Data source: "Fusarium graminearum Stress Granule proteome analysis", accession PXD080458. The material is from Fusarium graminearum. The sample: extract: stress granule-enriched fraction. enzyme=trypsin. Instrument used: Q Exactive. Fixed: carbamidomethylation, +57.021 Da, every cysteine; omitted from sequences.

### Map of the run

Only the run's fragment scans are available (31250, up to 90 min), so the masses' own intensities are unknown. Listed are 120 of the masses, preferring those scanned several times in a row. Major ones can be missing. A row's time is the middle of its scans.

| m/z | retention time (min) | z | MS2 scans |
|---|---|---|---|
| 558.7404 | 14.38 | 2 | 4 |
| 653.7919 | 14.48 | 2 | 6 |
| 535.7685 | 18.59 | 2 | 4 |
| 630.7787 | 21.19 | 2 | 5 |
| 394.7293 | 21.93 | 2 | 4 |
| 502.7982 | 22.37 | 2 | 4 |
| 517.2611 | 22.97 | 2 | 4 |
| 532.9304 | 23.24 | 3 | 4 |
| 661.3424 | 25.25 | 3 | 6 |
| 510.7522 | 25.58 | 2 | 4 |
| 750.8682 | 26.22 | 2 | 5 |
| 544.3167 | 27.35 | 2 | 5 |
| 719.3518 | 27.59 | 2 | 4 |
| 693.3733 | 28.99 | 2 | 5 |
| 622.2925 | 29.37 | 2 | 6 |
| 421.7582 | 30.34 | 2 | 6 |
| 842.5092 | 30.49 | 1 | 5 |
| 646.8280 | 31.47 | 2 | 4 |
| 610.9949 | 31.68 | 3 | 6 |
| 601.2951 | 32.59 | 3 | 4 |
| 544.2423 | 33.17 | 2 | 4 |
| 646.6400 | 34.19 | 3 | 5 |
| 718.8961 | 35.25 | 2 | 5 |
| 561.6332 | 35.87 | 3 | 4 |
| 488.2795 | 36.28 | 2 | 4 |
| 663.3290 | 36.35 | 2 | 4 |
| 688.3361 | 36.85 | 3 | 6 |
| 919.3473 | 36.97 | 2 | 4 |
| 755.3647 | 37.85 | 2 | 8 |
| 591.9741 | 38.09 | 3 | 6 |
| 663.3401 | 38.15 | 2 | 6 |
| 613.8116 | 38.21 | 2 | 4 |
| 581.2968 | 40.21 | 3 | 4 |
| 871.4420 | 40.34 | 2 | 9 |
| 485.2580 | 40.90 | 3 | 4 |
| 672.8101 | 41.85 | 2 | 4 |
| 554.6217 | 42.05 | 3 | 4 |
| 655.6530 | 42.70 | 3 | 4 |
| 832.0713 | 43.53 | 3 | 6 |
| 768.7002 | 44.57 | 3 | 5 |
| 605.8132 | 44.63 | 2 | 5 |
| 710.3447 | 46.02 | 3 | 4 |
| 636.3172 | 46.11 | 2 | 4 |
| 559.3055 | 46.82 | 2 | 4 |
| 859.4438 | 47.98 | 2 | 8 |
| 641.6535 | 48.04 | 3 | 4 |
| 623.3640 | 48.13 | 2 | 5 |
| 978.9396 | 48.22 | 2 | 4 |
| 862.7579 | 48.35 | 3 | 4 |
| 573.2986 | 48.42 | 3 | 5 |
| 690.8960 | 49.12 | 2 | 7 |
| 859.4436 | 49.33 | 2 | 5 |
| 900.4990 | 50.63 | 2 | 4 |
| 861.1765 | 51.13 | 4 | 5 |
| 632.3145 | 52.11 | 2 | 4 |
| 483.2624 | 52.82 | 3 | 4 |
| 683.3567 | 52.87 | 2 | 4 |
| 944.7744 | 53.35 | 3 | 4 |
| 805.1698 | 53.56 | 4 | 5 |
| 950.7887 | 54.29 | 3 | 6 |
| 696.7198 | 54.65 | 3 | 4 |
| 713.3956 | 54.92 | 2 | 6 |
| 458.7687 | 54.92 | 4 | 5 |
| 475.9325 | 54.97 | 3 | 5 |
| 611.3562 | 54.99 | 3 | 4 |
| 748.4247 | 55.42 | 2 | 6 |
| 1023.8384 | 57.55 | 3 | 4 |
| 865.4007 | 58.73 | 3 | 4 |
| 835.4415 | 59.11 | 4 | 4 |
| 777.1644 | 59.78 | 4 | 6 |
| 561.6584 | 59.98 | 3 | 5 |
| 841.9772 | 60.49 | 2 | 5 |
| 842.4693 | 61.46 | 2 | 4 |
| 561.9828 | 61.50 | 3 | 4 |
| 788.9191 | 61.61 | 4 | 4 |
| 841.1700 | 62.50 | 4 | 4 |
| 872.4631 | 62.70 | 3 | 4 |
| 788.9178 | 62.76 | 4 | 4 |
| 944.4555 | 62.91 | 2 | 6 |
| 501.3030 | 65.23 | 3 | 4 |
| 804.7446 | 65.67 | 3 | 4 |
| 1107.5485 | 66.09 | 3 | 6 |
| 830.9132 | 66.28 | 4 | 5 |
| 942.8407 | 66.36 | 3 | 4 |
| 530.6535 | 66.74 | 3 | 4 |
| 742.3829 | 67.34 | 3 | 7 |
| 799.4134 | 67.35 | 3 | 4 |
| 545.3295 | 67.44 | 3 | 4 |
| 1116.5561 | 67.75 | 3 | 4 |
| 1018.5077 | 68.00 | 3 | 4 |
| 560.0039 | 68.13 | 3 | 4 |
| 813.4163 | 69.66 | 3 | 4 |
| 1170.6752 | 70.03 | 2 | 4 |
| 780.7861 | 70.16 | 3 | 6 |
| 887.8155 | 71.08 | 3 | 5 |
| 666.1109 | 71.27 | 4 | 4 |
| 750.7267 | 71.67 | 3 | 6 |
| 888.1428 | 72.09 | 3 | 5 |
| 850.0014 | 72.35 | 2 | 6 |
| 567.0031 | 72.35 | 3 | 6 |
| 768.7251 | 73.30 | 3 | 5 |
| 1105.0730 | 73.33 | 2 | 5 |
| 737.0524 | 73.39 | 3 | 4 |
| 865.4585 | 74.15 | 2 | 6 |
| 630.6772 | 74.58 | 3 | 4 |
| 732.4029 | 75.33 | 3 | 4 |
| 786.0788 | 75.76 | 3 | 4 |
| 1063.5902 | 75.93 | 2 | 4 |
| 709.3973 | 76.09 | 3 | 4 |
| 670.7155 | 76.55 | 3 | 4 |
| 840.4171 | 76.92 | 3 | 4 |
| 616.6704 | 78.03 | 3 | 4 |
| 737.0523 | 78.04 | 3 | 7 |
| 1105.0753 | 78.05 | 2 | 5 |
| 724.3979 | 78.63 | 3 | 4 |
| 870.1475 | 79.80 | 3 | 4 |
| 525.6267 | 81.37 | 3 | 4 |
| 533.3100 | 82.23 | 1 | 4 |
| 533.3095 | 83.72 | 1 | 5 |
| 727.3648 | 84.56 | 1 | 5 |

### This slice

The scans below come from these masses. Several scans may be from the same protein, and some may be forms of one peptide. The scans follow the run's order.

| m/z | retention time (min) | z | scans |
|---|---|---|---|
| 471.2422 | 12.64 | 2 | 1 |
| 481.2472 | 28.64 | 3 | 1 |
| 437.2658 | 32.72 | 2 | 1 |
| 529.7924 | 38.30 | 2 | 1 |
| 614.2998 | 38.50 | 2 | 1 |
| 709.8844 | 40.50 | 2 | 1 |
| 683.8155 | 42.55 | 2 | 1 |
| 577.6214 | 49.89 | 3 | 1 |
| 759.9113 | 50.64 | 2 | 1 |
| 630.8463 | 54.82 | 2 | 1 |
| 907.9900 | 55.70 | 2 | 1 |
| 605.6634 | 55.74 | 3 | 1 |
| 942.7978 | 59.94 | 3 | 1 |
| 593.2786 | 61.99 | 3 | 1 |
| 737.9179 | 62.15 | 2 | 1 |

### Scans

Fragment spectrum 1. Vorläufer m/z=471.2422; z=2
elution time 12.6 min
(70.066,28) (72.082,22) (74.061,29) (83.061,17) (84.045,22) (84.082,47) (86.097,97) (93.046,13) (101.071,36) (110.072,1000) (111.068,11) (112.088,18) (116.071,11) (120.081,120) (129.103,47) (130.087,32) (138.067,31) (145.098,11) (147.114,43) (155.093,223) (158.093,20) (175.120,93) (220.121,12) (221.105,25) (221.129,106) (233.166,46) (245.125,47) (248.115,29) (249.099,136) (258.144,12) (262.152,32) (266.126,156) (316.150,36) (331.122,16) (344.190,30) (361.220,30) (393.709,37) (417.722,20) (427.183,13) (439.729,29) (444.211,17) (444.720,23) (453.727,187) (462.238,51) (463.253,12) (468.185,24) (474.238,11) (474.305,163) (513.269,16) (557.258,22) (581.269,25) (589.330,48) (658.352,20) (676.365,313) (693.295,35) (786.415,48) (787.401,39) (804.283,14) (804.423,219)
Peptide candidates:
* HQSDLVSR - 0.99
Source protein: Large ribosomal subunit protein uL4m (FUG_LOCUS237197, A0A4U9ELW6, Gibberella zeae)
Annotation:
  72.082 imm V
  84.045 imm Q-NH3
  86.097 imm L/I
  101.071 imm Q
  110.072 imm H
  112.088 imm R-NH3
  158.093 y(1)-NH3
  175.120 y(1)
  245.125 y(2)-NH3
  248.115 b(2)-H2O
  249.099 b(2)-NH3
  262.152 y(2)
  266.126 b(2)
  316.150 int SDL
  344.190 y(3)-NH3
  361.220 y(3)
  393.709 y(7)-H2O^2
  444.211 int QSDL
  462.238 parent-H2O^2
  468.185 b(4)
  474.305 y(4)
  581.269 b(5)
  589.330 y(5)
  658.352 y(6)-H2O
  676.365 y(6)
  786.415 y(7)-H2O
  787.401 y(7)-NH3
  804.423 y(7)

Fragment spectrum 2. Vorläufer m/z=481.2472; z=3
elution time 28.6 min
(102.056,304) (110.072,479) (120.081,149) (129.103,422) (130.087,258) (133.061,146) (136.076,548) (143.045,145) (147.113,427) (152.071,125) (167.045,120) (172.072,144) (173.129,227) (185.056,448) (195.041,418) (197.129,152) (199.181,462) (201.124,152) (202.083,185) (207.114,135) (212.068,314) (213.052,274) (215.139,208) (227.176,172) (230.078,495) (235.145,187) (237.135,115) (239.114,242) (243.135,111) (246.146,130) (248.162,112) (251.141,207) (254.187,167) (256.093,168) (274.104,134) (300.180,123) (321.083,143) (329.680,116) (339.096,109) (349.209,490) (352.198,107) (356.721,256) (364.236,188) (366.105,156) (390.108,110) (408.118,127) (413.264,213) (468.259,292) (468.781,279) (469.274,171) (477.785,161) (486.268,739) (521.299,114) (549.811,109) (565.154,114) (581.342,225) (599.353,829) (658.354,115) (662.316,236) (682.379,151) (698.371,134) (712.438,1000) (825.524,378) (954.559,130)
Peptide candidates:
* DNNGSEIILHTTK - 0.99
Source protein: eRF1/Pelota-like N-terminal domain-containing protein (FUG_LOCUS245063, A0A4E9E874, Gibberella zeae)
Annotation:
  102.056 imm E
  110.072 imm H
  129.103 y(1)-H2O
  130.087 y(1)-NH3
  147.113 y(1)
  172.072 int NG
  199.181 int II-CO
  202.083 a(2)
  212.068 b(2)-H2O
  213.052 b(2)-NH3
  215.139 int EI-CO
  227.176 int II
  230.078 b(2)
  239.114 int HT
  243.135 int EI
  248.162 y(2)
  256.093 int GSE-H2O
  274.104 int GSE
  300.180 y(5)^2
  349.209 y(3)
  352.198 int LHT
  356.721 y(6)^2
  364.236 int ILH
  413.264 y(7)^2
  468.259 y(4)-H2O
  468.781 y(8)-H2O^2
  469.274 y(8)-NH3^2
  477.785 y(8)^2
  486.268 y(4)
  521.299 y(9)^2
  549.811 y(10)^2
  581.342 y(5)-H2O
  599.353 y(5)
  712.438 y(6)
  825.524 y(7)
  954.559 y(8)

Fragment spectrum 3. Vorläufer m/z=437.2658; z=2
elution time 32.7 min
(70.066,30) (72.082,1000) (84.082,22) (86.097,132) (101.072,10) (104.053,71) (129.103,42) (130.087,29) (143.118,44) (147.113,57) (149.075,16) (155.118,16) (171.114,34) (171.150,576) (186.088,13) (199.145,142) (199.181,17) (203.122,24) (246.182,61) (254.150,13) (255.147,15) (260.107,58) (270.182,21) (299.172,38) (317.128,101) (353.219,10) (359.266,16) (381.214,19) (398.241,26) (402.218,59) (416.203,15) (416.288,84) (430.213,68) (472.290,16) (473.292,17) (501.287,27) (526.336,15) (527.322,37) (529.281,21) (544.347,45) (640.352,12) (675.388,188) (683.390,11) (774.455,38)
Peptide candidates:
* VVMQGLVK - 0.99
Source protein: Large ribosomal subunit protein uL4m (FUG_LOCUS237197, A0A4U9ELW6, Gibberella zeae)
Annotation:
  72.082 imm V
  84.082 imm K-NH3
  86.097 imm L/I
  101.072 imm Q
  104.053 imm M
  129.103 y(1)-H2O
  130.087 y(1)-NH3
  143.118 int GL-CO
  147.113 y(1)
  171.114 int GL
  171.150 a(2)
  186.088 int QG
  199.145 b(2)
  246.182 y(2)
  260.107 int MQ
  270.182 int GLV
  299.172 int QGL
  317.128 int MQG
  359.266 y(3)
  398.241 int QGLV
  416.288 y(4)
  430.213 int MQGL
  527.322 y(5)-NH3
  544.347 y(5)
  675.388 y(6)
  774.455 y(7)

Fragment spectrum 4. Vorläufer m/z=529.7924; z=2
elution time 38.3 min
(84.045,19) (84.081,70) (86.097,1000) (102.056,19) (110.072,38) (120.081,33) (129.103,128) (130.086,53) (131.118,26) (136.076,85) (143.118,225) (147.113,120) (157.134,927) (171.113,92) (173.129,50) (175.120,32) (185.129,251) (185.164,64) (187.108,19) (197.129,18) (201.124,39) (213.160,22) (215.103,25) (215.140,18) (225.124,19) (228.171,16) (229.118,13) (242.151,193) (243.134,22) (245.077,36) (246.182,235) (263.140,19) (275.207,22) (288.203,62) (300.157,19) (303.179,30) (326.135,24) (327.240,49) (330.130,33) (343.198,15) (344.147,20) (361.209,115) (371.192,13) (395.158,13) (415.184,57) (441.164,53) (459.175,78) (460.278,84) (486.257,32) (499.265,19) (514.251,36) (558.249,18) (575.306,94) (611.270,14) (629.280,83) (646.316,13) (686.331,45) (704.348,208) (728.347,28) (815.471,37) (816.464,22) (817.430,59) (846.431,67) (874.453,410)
Peptide candidates:
* ALGIEDVDVK - 0.99
Source protein: Large ribosomal subunit protein uL4m (FUG_LOCUS237197, A0A4U9ELW6, Gibberella zeae)
Annotation:
  84.045 imm E-H2O
  84.081 imm K-NH3
  86.097 imm L/I
  102.056 imm E
  129.103 y(1)-H2O
  130.086 y(1)-NH3
  143.118 int LG-CO
  147.113 y(1)
  157.134 a(2)
  171.113 int LG
  185.129 b(2)
  187.108 int DV-CO
  215.103 int DV
  215.140 int IE-CO
  225.124 int IE-H2O
  228.171 y(2)-H2O
  242.151 b(3)
  243.134 int IE
  245.077 int ED
  246.182 y(2)
  300.157 int GIE
  326.135 int EDV-H2O
  330.130 int DVD
  343.198 y(3)-H2O
  344.147 int EDV
  361.209 y(3)
  415.184 int GIED
  459.175 int EDVD
  460.278 y(4)
  575.306 y(5)
  686.331 y(6)-H2O
  704.348 y(6)
  817.430 y(7)
  874.453 y(8)

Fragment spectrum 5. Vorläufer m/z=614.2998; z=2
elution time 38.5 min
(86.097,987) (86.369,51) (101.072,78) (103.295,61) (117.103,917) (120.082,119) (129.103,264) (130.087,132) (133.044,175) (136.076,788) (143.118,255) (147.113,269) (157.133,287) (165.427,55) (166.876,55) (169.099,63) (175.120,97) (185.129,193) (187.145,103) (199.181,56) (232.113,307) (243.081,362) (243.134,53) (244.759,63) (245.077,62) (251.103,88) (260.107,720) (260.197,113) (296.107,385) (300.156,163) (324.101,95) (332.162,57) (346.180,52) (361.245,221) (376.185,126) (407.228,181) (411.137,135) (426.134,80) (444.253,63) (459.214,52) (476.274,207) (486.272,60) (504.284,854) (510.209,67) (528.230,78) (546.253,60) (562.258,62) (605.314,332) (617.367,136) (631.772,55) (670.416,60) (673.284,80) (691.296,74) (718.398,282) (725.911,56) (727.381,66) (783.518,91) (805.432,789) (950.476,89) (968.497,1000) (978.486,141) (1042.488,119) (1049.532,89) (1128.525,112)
Peptide candidates:
* VCYSIEDTLK - 0.99
Source protein: eRF1/Pelota-like N-terminal domain-containing protein (FUG_LOCUS245063, A0A4E9E874, Gibberella zeae)
Annotation:
  86.097 imm L/I
  129.103 y(1)-H2O
  130.087 y(1)-NH3
  133.044 imm C(cam)
  136.076 imm Y
  147.113 y(1)
  232.113 a(2)
  243.134 int IE
  245.077 int ED
  251.103 int YS
  260.107 b(2)
  260.197 y(2)
  296.107 int CY-CO
  324.101 int CY
  361.245 y(3)
  411.137 int CYS
  476.274 y(4)
  605.314 y(5)
  718.398 y(6)
  805.432 y(7)
  968.497 y(8)
  1128.525 y(9)
Probable second peptide in the scan: LADYM[Oxidation]LPPYK, charge 2, m/z 613.81; its peaks: b(2) 185.129, b(3) 300.156, y(3) 407.228, y(4) 504.284, y(5) 617.367, y(8) 1042.488

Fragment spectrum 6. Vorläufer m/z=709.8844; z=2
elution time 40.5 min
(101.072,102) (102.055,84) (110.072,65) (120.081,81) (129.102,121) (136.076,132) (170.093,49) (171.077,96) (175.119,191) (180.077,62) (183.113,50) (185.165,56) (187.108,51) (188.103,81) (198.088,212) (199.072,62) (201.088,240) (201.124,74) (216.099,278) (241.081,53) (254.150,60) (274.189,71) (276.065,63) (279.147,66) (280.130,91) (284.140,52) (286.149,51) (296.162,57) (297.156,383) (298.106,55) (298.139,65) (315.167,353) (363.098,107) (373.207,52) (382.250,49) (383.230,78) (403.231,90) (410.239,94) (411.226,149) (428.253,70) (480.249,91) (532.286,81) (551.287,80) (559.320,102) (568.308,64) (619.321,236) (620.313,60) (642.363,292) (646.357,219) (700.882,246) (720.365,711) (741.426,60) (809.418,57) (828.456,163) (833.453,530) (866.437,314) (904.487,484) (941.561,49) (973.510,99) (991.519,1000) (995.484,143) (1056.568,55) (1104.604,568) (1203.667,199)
Peptide candidates:
* QSVLSAITSTQQR - 0.99
Source protein: eRF1/Pelota-like N-terminal domain-containing protein (FUG_LOCUS245063, A0A4E9E874, Gibberella zeae)
Annotation:
  101.072 a(1)
  175.119 y(1)
  187.108 int SV
  188.103 a(2)
  198.088 b(2)-H2O
  199.072 b(2)-NH3
  216.099 b(2)
  286.149 y(2)-NH3
  297.156 b(3)-H2O
  298.139 b(3)-NH3
  315.167 b(3)
  373.207 int SAIT
  410.239 b(4)-H2O
  411.226 b(4)-NH3
  428.253 b(4)
  532.286 y(4)
  568.308 b(6)-H2O
  619.321 y(5)
  700.882 parent-H2O^2
  720.365 y(6)
  833.453 y(7)
  904.487 y(8)
  973.510 y(9)-H2O
  991.519 y(9)
  1104.604 y(10)
  1203.667 y(11)
Probable second peptide in the scan: ISCDLSVPQELR, charge 2, m/z 708.86; its peaks: b(2) 201.124, y(5) 642.363, y(6) 741.426, y(7) 828.456, y(9) 1056.568

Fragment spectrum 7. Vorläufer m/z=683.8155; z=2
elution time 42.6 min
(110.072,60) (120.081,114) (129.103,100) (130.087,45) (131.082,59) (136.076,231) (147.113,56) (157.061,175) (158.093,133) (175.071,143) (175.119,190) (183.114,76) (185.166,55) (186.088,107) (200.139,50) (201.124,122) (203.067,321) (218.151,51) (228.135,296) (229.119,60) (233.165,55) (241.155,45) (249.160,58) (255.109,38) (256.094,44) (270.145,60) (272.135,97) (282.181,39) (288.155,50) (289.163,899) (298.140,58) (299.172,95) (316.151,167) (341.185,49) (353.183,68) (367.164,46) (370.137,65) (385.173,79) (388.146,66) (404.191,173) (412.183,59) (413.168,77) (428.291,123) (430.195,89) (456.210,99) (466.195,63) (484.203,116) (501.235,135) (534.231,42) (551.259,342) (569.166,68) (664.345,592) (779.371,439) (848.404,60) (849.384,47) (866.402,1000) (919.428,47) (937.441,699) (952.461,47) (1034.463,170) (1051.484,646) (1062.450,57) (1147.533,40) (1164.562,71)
Peptide candidates:
* SDLNASDLFDNR - 0.99
Source protein: eRF1/Pelota-like N-terminal domain-containing protein (FUG_LOCUS245063, A0A4E9E874, Gibberella zeae)
Annotation:
  120.081 imm F
  158.093 y(1)-NH3
  175.071 a(2)
  175.119 y(1)
  186.088 int NA
  200.139 int LN-CO
  201.124 int DL-CO
  203.067 b(2)
  228.135 int LN
  229.119 int DL
  272.135 y(2)-NH3
  288.155 a(3)
  289.163 y(2)
  298.140 b(3)-H2O
  299.172 int LNA
  316.151 b(3)
  388.146 int NASD
  404.191 y(3)
  412.183 b(4)-H2O
  413.168 b(4)-NH3
  430.195 b(4)
  484.203 b(5)-NH3
  501.235 b(5)
  534.231 y(4)-NH3
  551.259 y(4)
  664.345 y(5)
  779.371 y(6)
  849.384 y(7)-NH3
  866.402 y(7)
  919.428 y(8)-H2O
  937.441 y(8)
  1034.463 y(9)-NH3
  1051.484 y(9)
  1147.533 y(10)-NH3
  1164.562 y(10)

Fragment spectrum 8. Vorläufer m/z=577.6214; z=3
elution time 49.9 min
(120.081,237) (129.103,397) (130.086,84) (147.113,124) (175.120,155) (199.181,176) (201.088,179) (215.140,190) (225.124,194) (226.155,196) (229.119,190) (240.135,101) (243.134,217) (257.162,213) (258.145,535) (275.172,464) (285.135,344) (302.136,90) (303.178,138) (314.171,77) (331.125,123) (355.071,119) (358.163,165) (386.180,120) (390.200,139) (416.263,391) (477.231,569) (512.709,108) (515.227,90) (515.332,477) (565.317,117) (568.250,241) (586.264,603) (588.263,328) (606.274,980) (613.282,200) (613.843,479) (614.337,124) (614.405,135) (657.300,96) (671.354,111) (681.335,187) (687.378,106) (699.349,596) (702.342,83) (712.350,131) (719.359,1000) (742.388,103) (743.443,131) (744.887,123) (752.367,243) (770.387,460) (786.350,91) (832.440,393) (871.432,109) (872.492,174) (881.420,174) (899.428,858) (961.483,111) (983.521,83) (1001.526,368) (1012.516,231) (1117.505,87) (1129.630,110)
Peptide candidates:
* FHTEALAELLESDQK - 0.90
Source protein: eRF1/Pelota-like N-terminal domain-containing protein (FUG_LOCUS245063, A0A4E9E874, Gibberella zeae)
Annotation:
  120.081 imm F
  129.103 y(1)-H2O
  130.086 y(1)-NH3
  147.113 y(1)
  201.088 int EA
  215.140 int EL-CO
  225.124 int EL-H2O
  243.134 int EL
  257.162 y(2)-H2O
  258.145 y(2)-NH3
  275.172 y(2)
  285.135 b(2)
  302.136 int TEA
  314.171 int EAL
  331.125 int SDQ
  386.180 b(3)
  390.200 y(3)
  477.231 y(4)
  515.227 b(4)
  568.250 b(5)-H2O
  586.264 b(5)
  588.263 y(5)-H2O
  606.274 y(5)
  671.354 a(6)
  681.335 b(6)-H2O
  699.349 b(6)
  719.359 y(6)
  742.388 a(7)
  752.367 b(7)-H2O
  770.387 b(7)
  832.440 y(7)
  871.432 a(8)
  881.420 b(8)-H2O
  899.428 b(8)
  961.483 y(8)
  1012.516 b(9)

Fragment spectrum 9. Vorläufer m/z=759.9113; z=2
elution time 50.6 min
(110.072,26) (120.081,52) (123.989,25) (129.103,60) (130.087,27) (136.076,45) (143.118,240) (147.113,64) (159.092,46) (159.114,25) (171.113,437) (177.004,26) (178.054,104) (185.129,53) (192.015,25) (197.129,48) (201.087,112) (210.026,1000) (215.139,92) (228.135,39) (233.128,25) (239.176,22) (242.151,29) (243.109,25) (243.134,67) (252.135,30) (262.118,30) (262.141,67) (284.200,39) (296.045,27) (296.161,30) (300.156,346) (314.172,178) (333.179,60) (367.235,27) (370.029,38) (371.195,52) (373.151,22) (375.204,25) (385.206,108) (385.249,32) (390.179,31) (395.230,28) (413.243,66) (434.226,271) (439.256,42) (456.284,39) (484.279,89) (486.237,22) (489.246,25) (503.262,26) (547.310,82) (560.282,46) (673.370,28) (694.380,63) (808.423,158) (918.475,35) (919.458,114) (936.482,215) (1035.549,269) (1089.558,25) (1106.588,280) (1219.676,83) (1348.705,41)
Peptide candidates:
* VAELAVQNFITADK - 0.99
Source protein: eRF1/Pelota-like N-terminal domain-containing protein (FUG_LOCUS245063, A0A4E9E874, Gibberella zeae)
Annotation:
  120.081 imm F
  129.103 y(1)-H2O
  130.087 y(1)-NH3
  143.118 a(2)
  147.113 y(1)
  171.113 b(2)
  185.129 int LA
  197.129 int IT-H2O
  201.087 int AE
  215.139 int IT
  228.135 int VQ
  243.109 int QN
  243.134 int EL
  262.118 int NF
  262.141 y(2)
  284.200 int LAV
  296.161 int AEL-H2O
  300.156 b(3)
  314.172 int AEL
  333.179 y(3)
  375.204 int NFI
  385.249 a(4)
  390.179 int QNF
  395.230 b(4)-H2O
  413.243 b(4)
  434.226 y(4)
  456.284 a(5)
  484.279 b(5)
  489.246 int VQNF
  503.262 int QNFI
  547.310 y(5)
  694.380 y(6)
  808.423 y(7)
  918.475 y(8)-H2O
  919.458 y(8)-NH3
  936.482 y(8)
  1035.549 y(9)
  1089.558 y(10)-NH3
  1106.588 y(10)
  1219.676 y(11)
  1348.705 y(12)

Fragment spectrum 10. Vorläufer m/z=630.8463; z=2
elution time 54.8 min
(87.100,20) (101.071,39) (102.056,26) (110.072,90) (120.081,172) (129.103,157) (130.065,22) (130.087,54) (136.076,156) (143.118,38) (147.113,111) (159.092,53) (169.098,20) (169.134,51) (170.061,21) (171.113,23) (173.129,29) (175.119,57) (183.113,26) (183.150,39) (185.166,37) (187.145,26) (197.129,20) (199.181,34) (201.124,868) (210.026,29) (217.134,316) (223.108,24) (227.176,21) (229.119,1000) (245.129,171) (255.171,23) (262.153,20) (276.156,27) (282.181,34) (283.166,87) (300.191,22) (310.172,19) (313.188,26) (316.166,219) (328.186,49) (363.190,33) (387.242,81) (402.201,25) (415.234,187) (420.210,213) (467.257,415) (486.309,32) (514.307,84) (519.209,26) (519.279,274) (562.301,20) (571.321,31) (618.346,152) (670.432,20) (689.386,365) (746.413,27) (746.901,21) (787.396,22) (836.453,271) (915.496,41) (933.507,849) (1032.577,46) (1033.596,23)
Peptide candidates: not identified

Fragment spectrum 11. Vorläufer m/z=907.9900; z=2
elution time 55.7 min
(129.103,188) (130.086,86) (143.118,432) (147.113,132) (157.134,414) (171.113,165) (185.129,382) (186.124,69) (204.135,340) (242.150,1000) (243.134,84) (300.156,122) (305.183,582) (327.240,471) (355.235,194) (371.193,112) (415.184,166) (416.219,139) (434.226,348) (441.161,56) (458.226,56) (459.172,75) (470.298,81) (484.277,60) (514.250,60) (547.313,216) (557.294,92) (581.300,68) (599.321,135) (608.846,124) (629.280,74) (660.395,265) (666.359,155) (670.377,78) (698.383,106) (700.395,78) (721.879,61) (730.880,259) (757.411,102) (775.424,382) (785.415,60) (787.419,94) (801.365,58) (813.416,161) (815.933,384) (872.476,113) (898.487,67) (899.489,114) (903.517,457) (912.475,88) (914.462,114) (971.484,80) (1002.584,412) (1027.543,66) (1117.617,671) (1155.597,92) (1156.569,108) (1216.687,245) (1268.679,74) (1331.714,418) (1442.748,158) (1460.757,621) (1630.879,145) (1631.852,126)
Against scan 4, this peptide measures about 756.40 Da heavier. Shared peaks include scan 4's b(2), b(3) and y(1). Shifted by that mass: that scan's y(2) to 1002.584 (y(9) here), y(3) to 1117.617 (y(10) here), y(4) to 1216.687 (y(11) here), y(5) to 1331.714 (y(12) here), y(6) to 1460.757 (y(13) here).
Peptide candidates:
* ALGIEDVDVKDLLETGK - 0.99
Source protein: Large ribosomal subunit protein uL4m (FUG_LOCUS237197, A0A4U9ELW6, Gibberella zeae)
Annotation:
  129.103 y(1)-H2O
  130.086 y(1)-NH3
  143.118 int LG-CO
  147.113 y(1)
  157.134 a(2)
  171.113 int LG
  185.129 b(2)
  186.124 y(2)-H2O
  204.135 y(2)
  242.150 b(3)
  243.134 int IE
  300.156 int GIE
  305.183 y(3)
  327.240 a(4)
  355.235 b(4)
  415.184 int GIED
  416.219 y(4)-H2O
  434.226 y(4)
  458.226 int DVKD
  459.172 int EDVD
  470.298 int KDLL
  484.277 b(5)
  547.313 y(5)
  581.300 b(6)-H2O
  608.846 y(11)^2
  660.395 y(6)
  666.359 y(12)^2
  670.377 a(7)
  698.383 b(7)
  721.879 y(13)-H2O^2
  730.880 y(13)^2
  757.411 y(7)-H2O
  775.424 y(7)
  787.419 y(14)^2
  815.933 y(15)^2
  872.476 y(16)^2
  899.489 parent-NH3^2
  903.517 y(8)
  912.475 b(9)
  1002.584 y(9)
  1117.617 y(10)
  1155.597 b(11)
  1216.687 y(11)
  1268.679 b(12)
  1331.714 y(12)
  1442.748 y(13)-H2O
  1460.757 y(13)

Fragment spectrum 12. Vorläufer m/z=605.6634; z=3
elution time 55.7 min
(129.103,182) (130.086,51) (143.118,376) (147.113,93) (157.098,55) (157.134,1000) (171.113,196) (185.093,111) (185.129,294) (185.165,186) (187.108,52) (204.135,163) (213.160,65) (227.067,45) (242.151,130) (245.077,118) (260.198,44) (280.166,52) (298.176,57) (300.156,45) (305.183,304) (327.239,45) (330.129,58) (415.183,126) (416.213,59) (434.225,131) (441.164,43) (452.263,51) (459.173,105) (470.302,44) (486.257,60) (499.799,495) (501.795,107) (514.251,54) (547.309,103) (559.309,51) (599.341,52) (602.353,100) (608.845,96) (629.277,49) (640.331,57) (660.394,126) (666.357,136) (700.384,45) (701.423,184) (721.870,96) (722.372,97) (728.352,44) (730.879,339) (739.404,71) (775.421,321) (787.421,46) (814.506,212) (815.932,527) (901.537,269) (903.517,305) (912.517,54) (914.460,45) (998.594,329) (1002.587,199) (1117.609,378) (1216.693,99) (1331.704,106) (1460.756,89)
Same neutral mass as scan 11, in a different charge state and at about the same time. Shared peaks include scan 11's y(10), y(11)^2, y(12), y(12)^2, y(13), y(13)^2, y(14)^2 and y(15)^2.
Peptide candidates:
* ALGIEDVDVKDLLETGK - 0.99
Source protein: Large ribosomal subunit protein uL4m (FUG_LOCUS237197, A0A4U9ELW6, Gibberella zeae)
Annotation:
  129.103 y(1)-H2O
  130.086 y(1)-NH3
  143.118 int LG-CO
  147.113 y(1)
  157.134 a(2)
  171.113 int LG
  185.129 b(2)
  187.108 y(2)-NH3
  204.135 y(2)
  227.067 int ED-H2O
  242.151 b(3)
  245.077 int ED
  300.156 int GIE
  305.183 y(3)
  330.129 int DVD
  415.183 int GIED
  416.213 y(4)-H2O
  434.225 y(4)
  452.263 y(8)^2
  459.173 int EDVD
  501.795 y(9)^2
  547.309 y(5)
  559.309 y(10)^2
  608.845 y(11)^2
  660.394 y(6)
  666.357 y(12)^2
  721.870 y(13)-H2O^2
  722.372 y(13)-NH3^2
  730.879 y(13)^2
  775.421 y(7)
  787.421 y(14)^2
  815.932 y(15)^2
  903.517 y(8)
  1002.587 y(9)
  1117.609 y(10)
  1331.704 y(12)
  1460.756 y(13)
Probable second peptide in the scan: VLPSIVNEVLK, charge 2, m/z 605.87; its peaks: b(2) 213.160, y(2) 260.198, y(5) 602.353, y(6) 701.423, y(7) 814.506, y(8) 901.537, y(9) 998.594

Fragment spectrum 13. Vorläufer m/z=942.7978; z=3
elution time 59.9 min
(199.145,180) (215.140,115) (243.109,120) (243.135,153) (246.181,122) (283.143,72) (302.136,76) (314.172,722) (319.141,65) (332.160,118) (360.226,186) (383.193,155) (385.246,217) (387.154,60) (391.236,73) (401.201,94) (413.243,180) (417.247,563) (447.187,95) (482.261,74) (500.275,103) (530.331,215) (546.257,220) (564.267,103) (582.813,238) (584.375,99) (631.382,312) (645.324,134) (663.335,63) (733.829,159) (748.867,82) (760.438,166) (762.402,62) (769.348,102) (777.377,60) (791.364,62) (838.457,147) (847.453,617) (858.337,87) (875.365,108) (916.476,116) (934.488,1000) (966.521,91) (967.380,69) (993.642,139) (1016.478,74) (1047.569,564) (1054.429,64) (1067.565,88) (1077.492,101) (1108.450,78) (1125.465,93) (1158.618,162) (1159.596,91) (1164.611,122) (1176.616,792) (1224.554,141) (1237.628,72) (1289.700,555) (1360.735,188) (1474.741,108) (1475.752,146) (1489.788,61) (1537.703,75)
Peptide candidates:
* VVDVSYGGENGFNQAIELSSETLGNVK - 0.99
Source protein: eRF1/Pelota-like N-terminal domain-containing protein (FUG_LOCUS245063, A0A4E9E874, Gibberella zeae)
Annotation:
  199.145 b(2)
  215.140 int TL
  243.109 int NQ
  243.135 int IE
  246.181 y(2)
  302.136 int DVS
  314.172 b(3)
  319.141 int NGF
  360.226 y(3)
  385.246 a(4)
  413.243 b(4)
  417.247 y(4)
  482.261 b(5)-H2O
  500.275 b(5)
  530.331 y(5)
  631.382 y(6)
  645.324 b(6)-H2O
  663.335 b(6)
  777.377 b(8)
  847.453 y(8)
  916.476 y(9)-H2O
  934.488 y(9)
  1047.569 y(10)
  1077.492 b(11)
  1158.618 y(11)-H2O
  1159.596 y(11)-NH3
  1176.616 y(11)
  1224.554 b(12)
  1289.700 y(12)
  1360.735 y(13)
  1537.703 b(15)

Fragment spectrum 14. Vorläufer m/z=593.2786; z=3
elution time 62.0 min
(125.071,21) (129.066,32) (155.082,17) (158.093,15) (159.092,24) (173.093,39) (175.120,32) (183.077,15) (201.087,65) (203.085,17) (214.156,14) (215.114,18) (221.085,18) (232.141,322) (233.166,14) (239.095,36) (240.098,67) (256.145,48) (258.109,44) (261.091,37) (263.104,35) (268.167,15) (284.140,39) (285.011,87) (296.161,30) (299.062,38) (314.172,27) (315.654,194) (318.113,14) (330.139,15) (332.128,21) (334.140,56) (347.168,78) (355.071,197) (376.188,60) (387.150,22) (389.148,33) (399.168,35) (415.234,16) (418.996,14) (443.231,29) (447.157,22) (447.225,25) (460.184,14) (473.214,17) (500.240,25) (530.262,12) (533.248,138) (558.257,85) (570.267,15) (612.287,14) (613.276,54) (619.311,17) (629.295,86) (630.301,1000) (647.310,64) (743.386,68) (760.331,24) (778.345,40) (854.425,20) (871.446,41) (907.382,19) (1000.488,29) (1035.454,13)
Peptide candidates:
* EALFDAMEQIPWDGR - 0.99
Source protein: Large ribosomal subunit protein uL4m (FUG_LOCUS237197, A0A4U9ELW6, Gibberella zeae)
Annotation:
  158.093 y(1)-NH3
  159.092 imm W
  173.093 a(2)
  175.120 y(1)
  183.077 b(2)-H2O
  201.087 b(2)
  203.085 int AM
  215.114 y(2)-NH3
  232.141 y(2)
  240.098 int EQ-H2O
  256.145 int PW-CO
  258.109 int EQ
  261.091 int ME
  263.104 int FD
  284.140 int PW
  296.161 b(3)-H2O
  314.172 b(3)
  315.654 y(5)^2
  318.113 int DAM
  330.139 y(3)-NH3
  332.128 int AME
  334.140 int FDA
  347.168 y(3)
  376.188 int LFD
  389.148 int MEQ
  399.168 int PWD
  443.231 b(4)-H2O
  447.157 int DAME
  447.225 int ALFD
  460.184 int AMEQ
  533.248 y(4)
  558.257 b(5)-H2O
  612.287 y(5)-H2O
  613.276 y(5)-NH3
  619.311 a(6)
  629.295 b(6)-H2O
  630.301 y(5)
  647.310 b(6)
  743.386 y(6)
  760.331 b(7)-H2O
  778.345 b(7)
  854.425 y(7)-NH3
  871.446 y(7)
  907.382 b(8)
  1000.488 y(8)
  1035.454 b(9)

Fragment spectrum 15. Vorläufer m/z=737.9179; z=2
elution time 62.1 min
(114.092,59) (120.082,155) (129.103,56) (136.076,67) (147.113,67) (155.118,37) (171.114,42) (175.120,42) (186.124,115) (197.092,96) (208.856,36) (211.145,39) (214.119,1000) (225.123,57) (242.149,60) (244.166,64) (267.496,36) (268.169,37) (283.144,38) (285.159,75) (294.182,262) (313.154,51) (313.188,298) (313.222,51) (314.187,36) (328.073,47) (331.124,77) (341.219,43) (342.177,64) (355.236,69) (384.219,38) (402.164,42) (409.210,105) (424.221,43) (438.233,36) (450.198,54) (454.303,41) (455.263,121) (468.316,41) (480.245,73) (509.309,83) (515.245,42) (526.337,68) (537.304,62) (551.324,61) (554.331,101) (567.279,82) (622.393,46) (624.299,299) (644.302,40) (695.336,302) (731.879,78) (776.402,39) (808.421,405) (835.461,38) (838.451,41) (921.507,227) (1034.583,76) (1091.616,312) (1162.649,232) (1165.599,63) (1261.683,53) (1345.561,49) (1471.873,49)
Peptide candidates:
* VNVAGLILAGSADFK - 0.99
Source protein: eRF1/Pelota-like N-terminal domain-containing protein (FUG_LOCUS245063, A0A4E9E874, Gibberella zeae)
Annotation:
  120.082 imm F
  129.103 y(1)-H2O
  147.113 y(1)
  171.114 int VA
  186.124 a(2)
  197.092 b(2)-NH3
  214.119 b(2)
  242.149 int AGL
  294.182 y(2)
  313.188 b(3)
  331.124 int GSAD
  341.219 int VAGL
  342.177 int NVAG
  355.236 int AGLI
  409.210 y(3)
  424.221 b(5)-NH3
  480.245 y(4)
  526.337 a(6)
  537.304 b(6)-NH3
  554.331 b(6)
  567.279 y(5)
  624.299 y(6)
  695.336 y(7)
  808.421 y(8)
  921.507 y(9)
  1034.583 y(10)
  1091.616 y(11)
  1162.649 y(12)

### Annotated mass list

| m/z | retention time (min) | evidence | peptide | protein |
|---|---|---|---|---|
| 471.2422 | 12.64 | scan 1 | HQSDLVSR | Large ribosomal subunit protein uL4m (A0A4U9ELW6) |
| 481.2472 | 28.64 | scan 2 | DNNGSEIILHTTK | eRF1/Pelota-like N-terminal domain-containing protein (A0A4E9E874) |
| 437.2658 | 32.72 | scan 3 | VVMQGLVK | Large ribosomal subunit protein uL4m (A0A4U9ELW6) |
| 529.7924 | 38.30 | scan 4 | ALGIEDVDVK | Large ribosomal subunit protein uL4m (A0A4U9ELW6) |
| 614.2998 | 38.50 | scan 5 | VCYSIEDTLK | eRF1/Pelota-like N-terminal domain-containing protein (A0A4E9E874) |
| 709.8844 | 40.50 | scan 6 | QSVLSAITSTQQR | eRF1/Pelota-like N-terminal domain-containing protein (A0A4E9E874) |
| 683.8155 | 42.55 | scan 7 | SDLNASDLFDNR | eRF1/Pelota-like N-terminal domain-containing protein (A0A4E9E874) |
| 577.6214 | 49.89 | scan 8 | FHTEALAELLESDQK | eRF1/Pelota-like N-terminal domain-containing protein (A0A4E9E874) |
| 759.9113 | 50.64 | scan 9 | VAELAVQNFITADK | eRF1/Pelota-like N-terminal domain-containing protein (A0A4E9E874) |
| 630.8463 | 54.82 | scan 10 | unknown | - |
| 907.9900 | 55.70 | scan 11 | ALGIEDVDVKDLLETGK | Large ribosomal subunit protein uL4m (A0A4U9ELW6) |
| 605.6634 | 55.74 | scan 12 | ALGIEDVDVKDLLETGK | Large ribosomal subunit protein uL4m (A0A4U9ELW6) |
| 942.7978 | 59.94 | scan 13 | VVDVSYGGENGFNQAIELSSETLGNVK | eRF1/Pelota-like N-terminal domain-containing protein (A0A4E9E874) |
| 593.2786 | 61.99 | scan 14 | EALFDAMEQIPWDGR | Large ribosomal subunit protein uL4m (A0A4U9ELW6) |
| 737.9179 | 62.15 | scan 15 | VNVAGLILAGSADFK | eRF1/Pelota-like N-terminal domain-containing protein (A0A4E9E874) |

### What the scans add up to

- Scans 1, 3, 4, 11, 12 and 14: 5 peptides of Large ribosomal subunit protein uL4m (FUG_LOCUS237197, A0A4U9ELW6, Gibberella zeae). These scans cover residues 249-280 and 295-310 of its 322 residues.
- Scans 2, 5, 6, 7, 8, 9, 13 and 15: 8 peptides of eRF1/Pelota-like N-terminal domain-containing protein (FUG_LOCUS245063, A0A4E9E874, Gibberella zeae). These scans cover residues 70-82, 132-146, 206-246, 254-280, 302-311 and 336-348 of its 504 residues.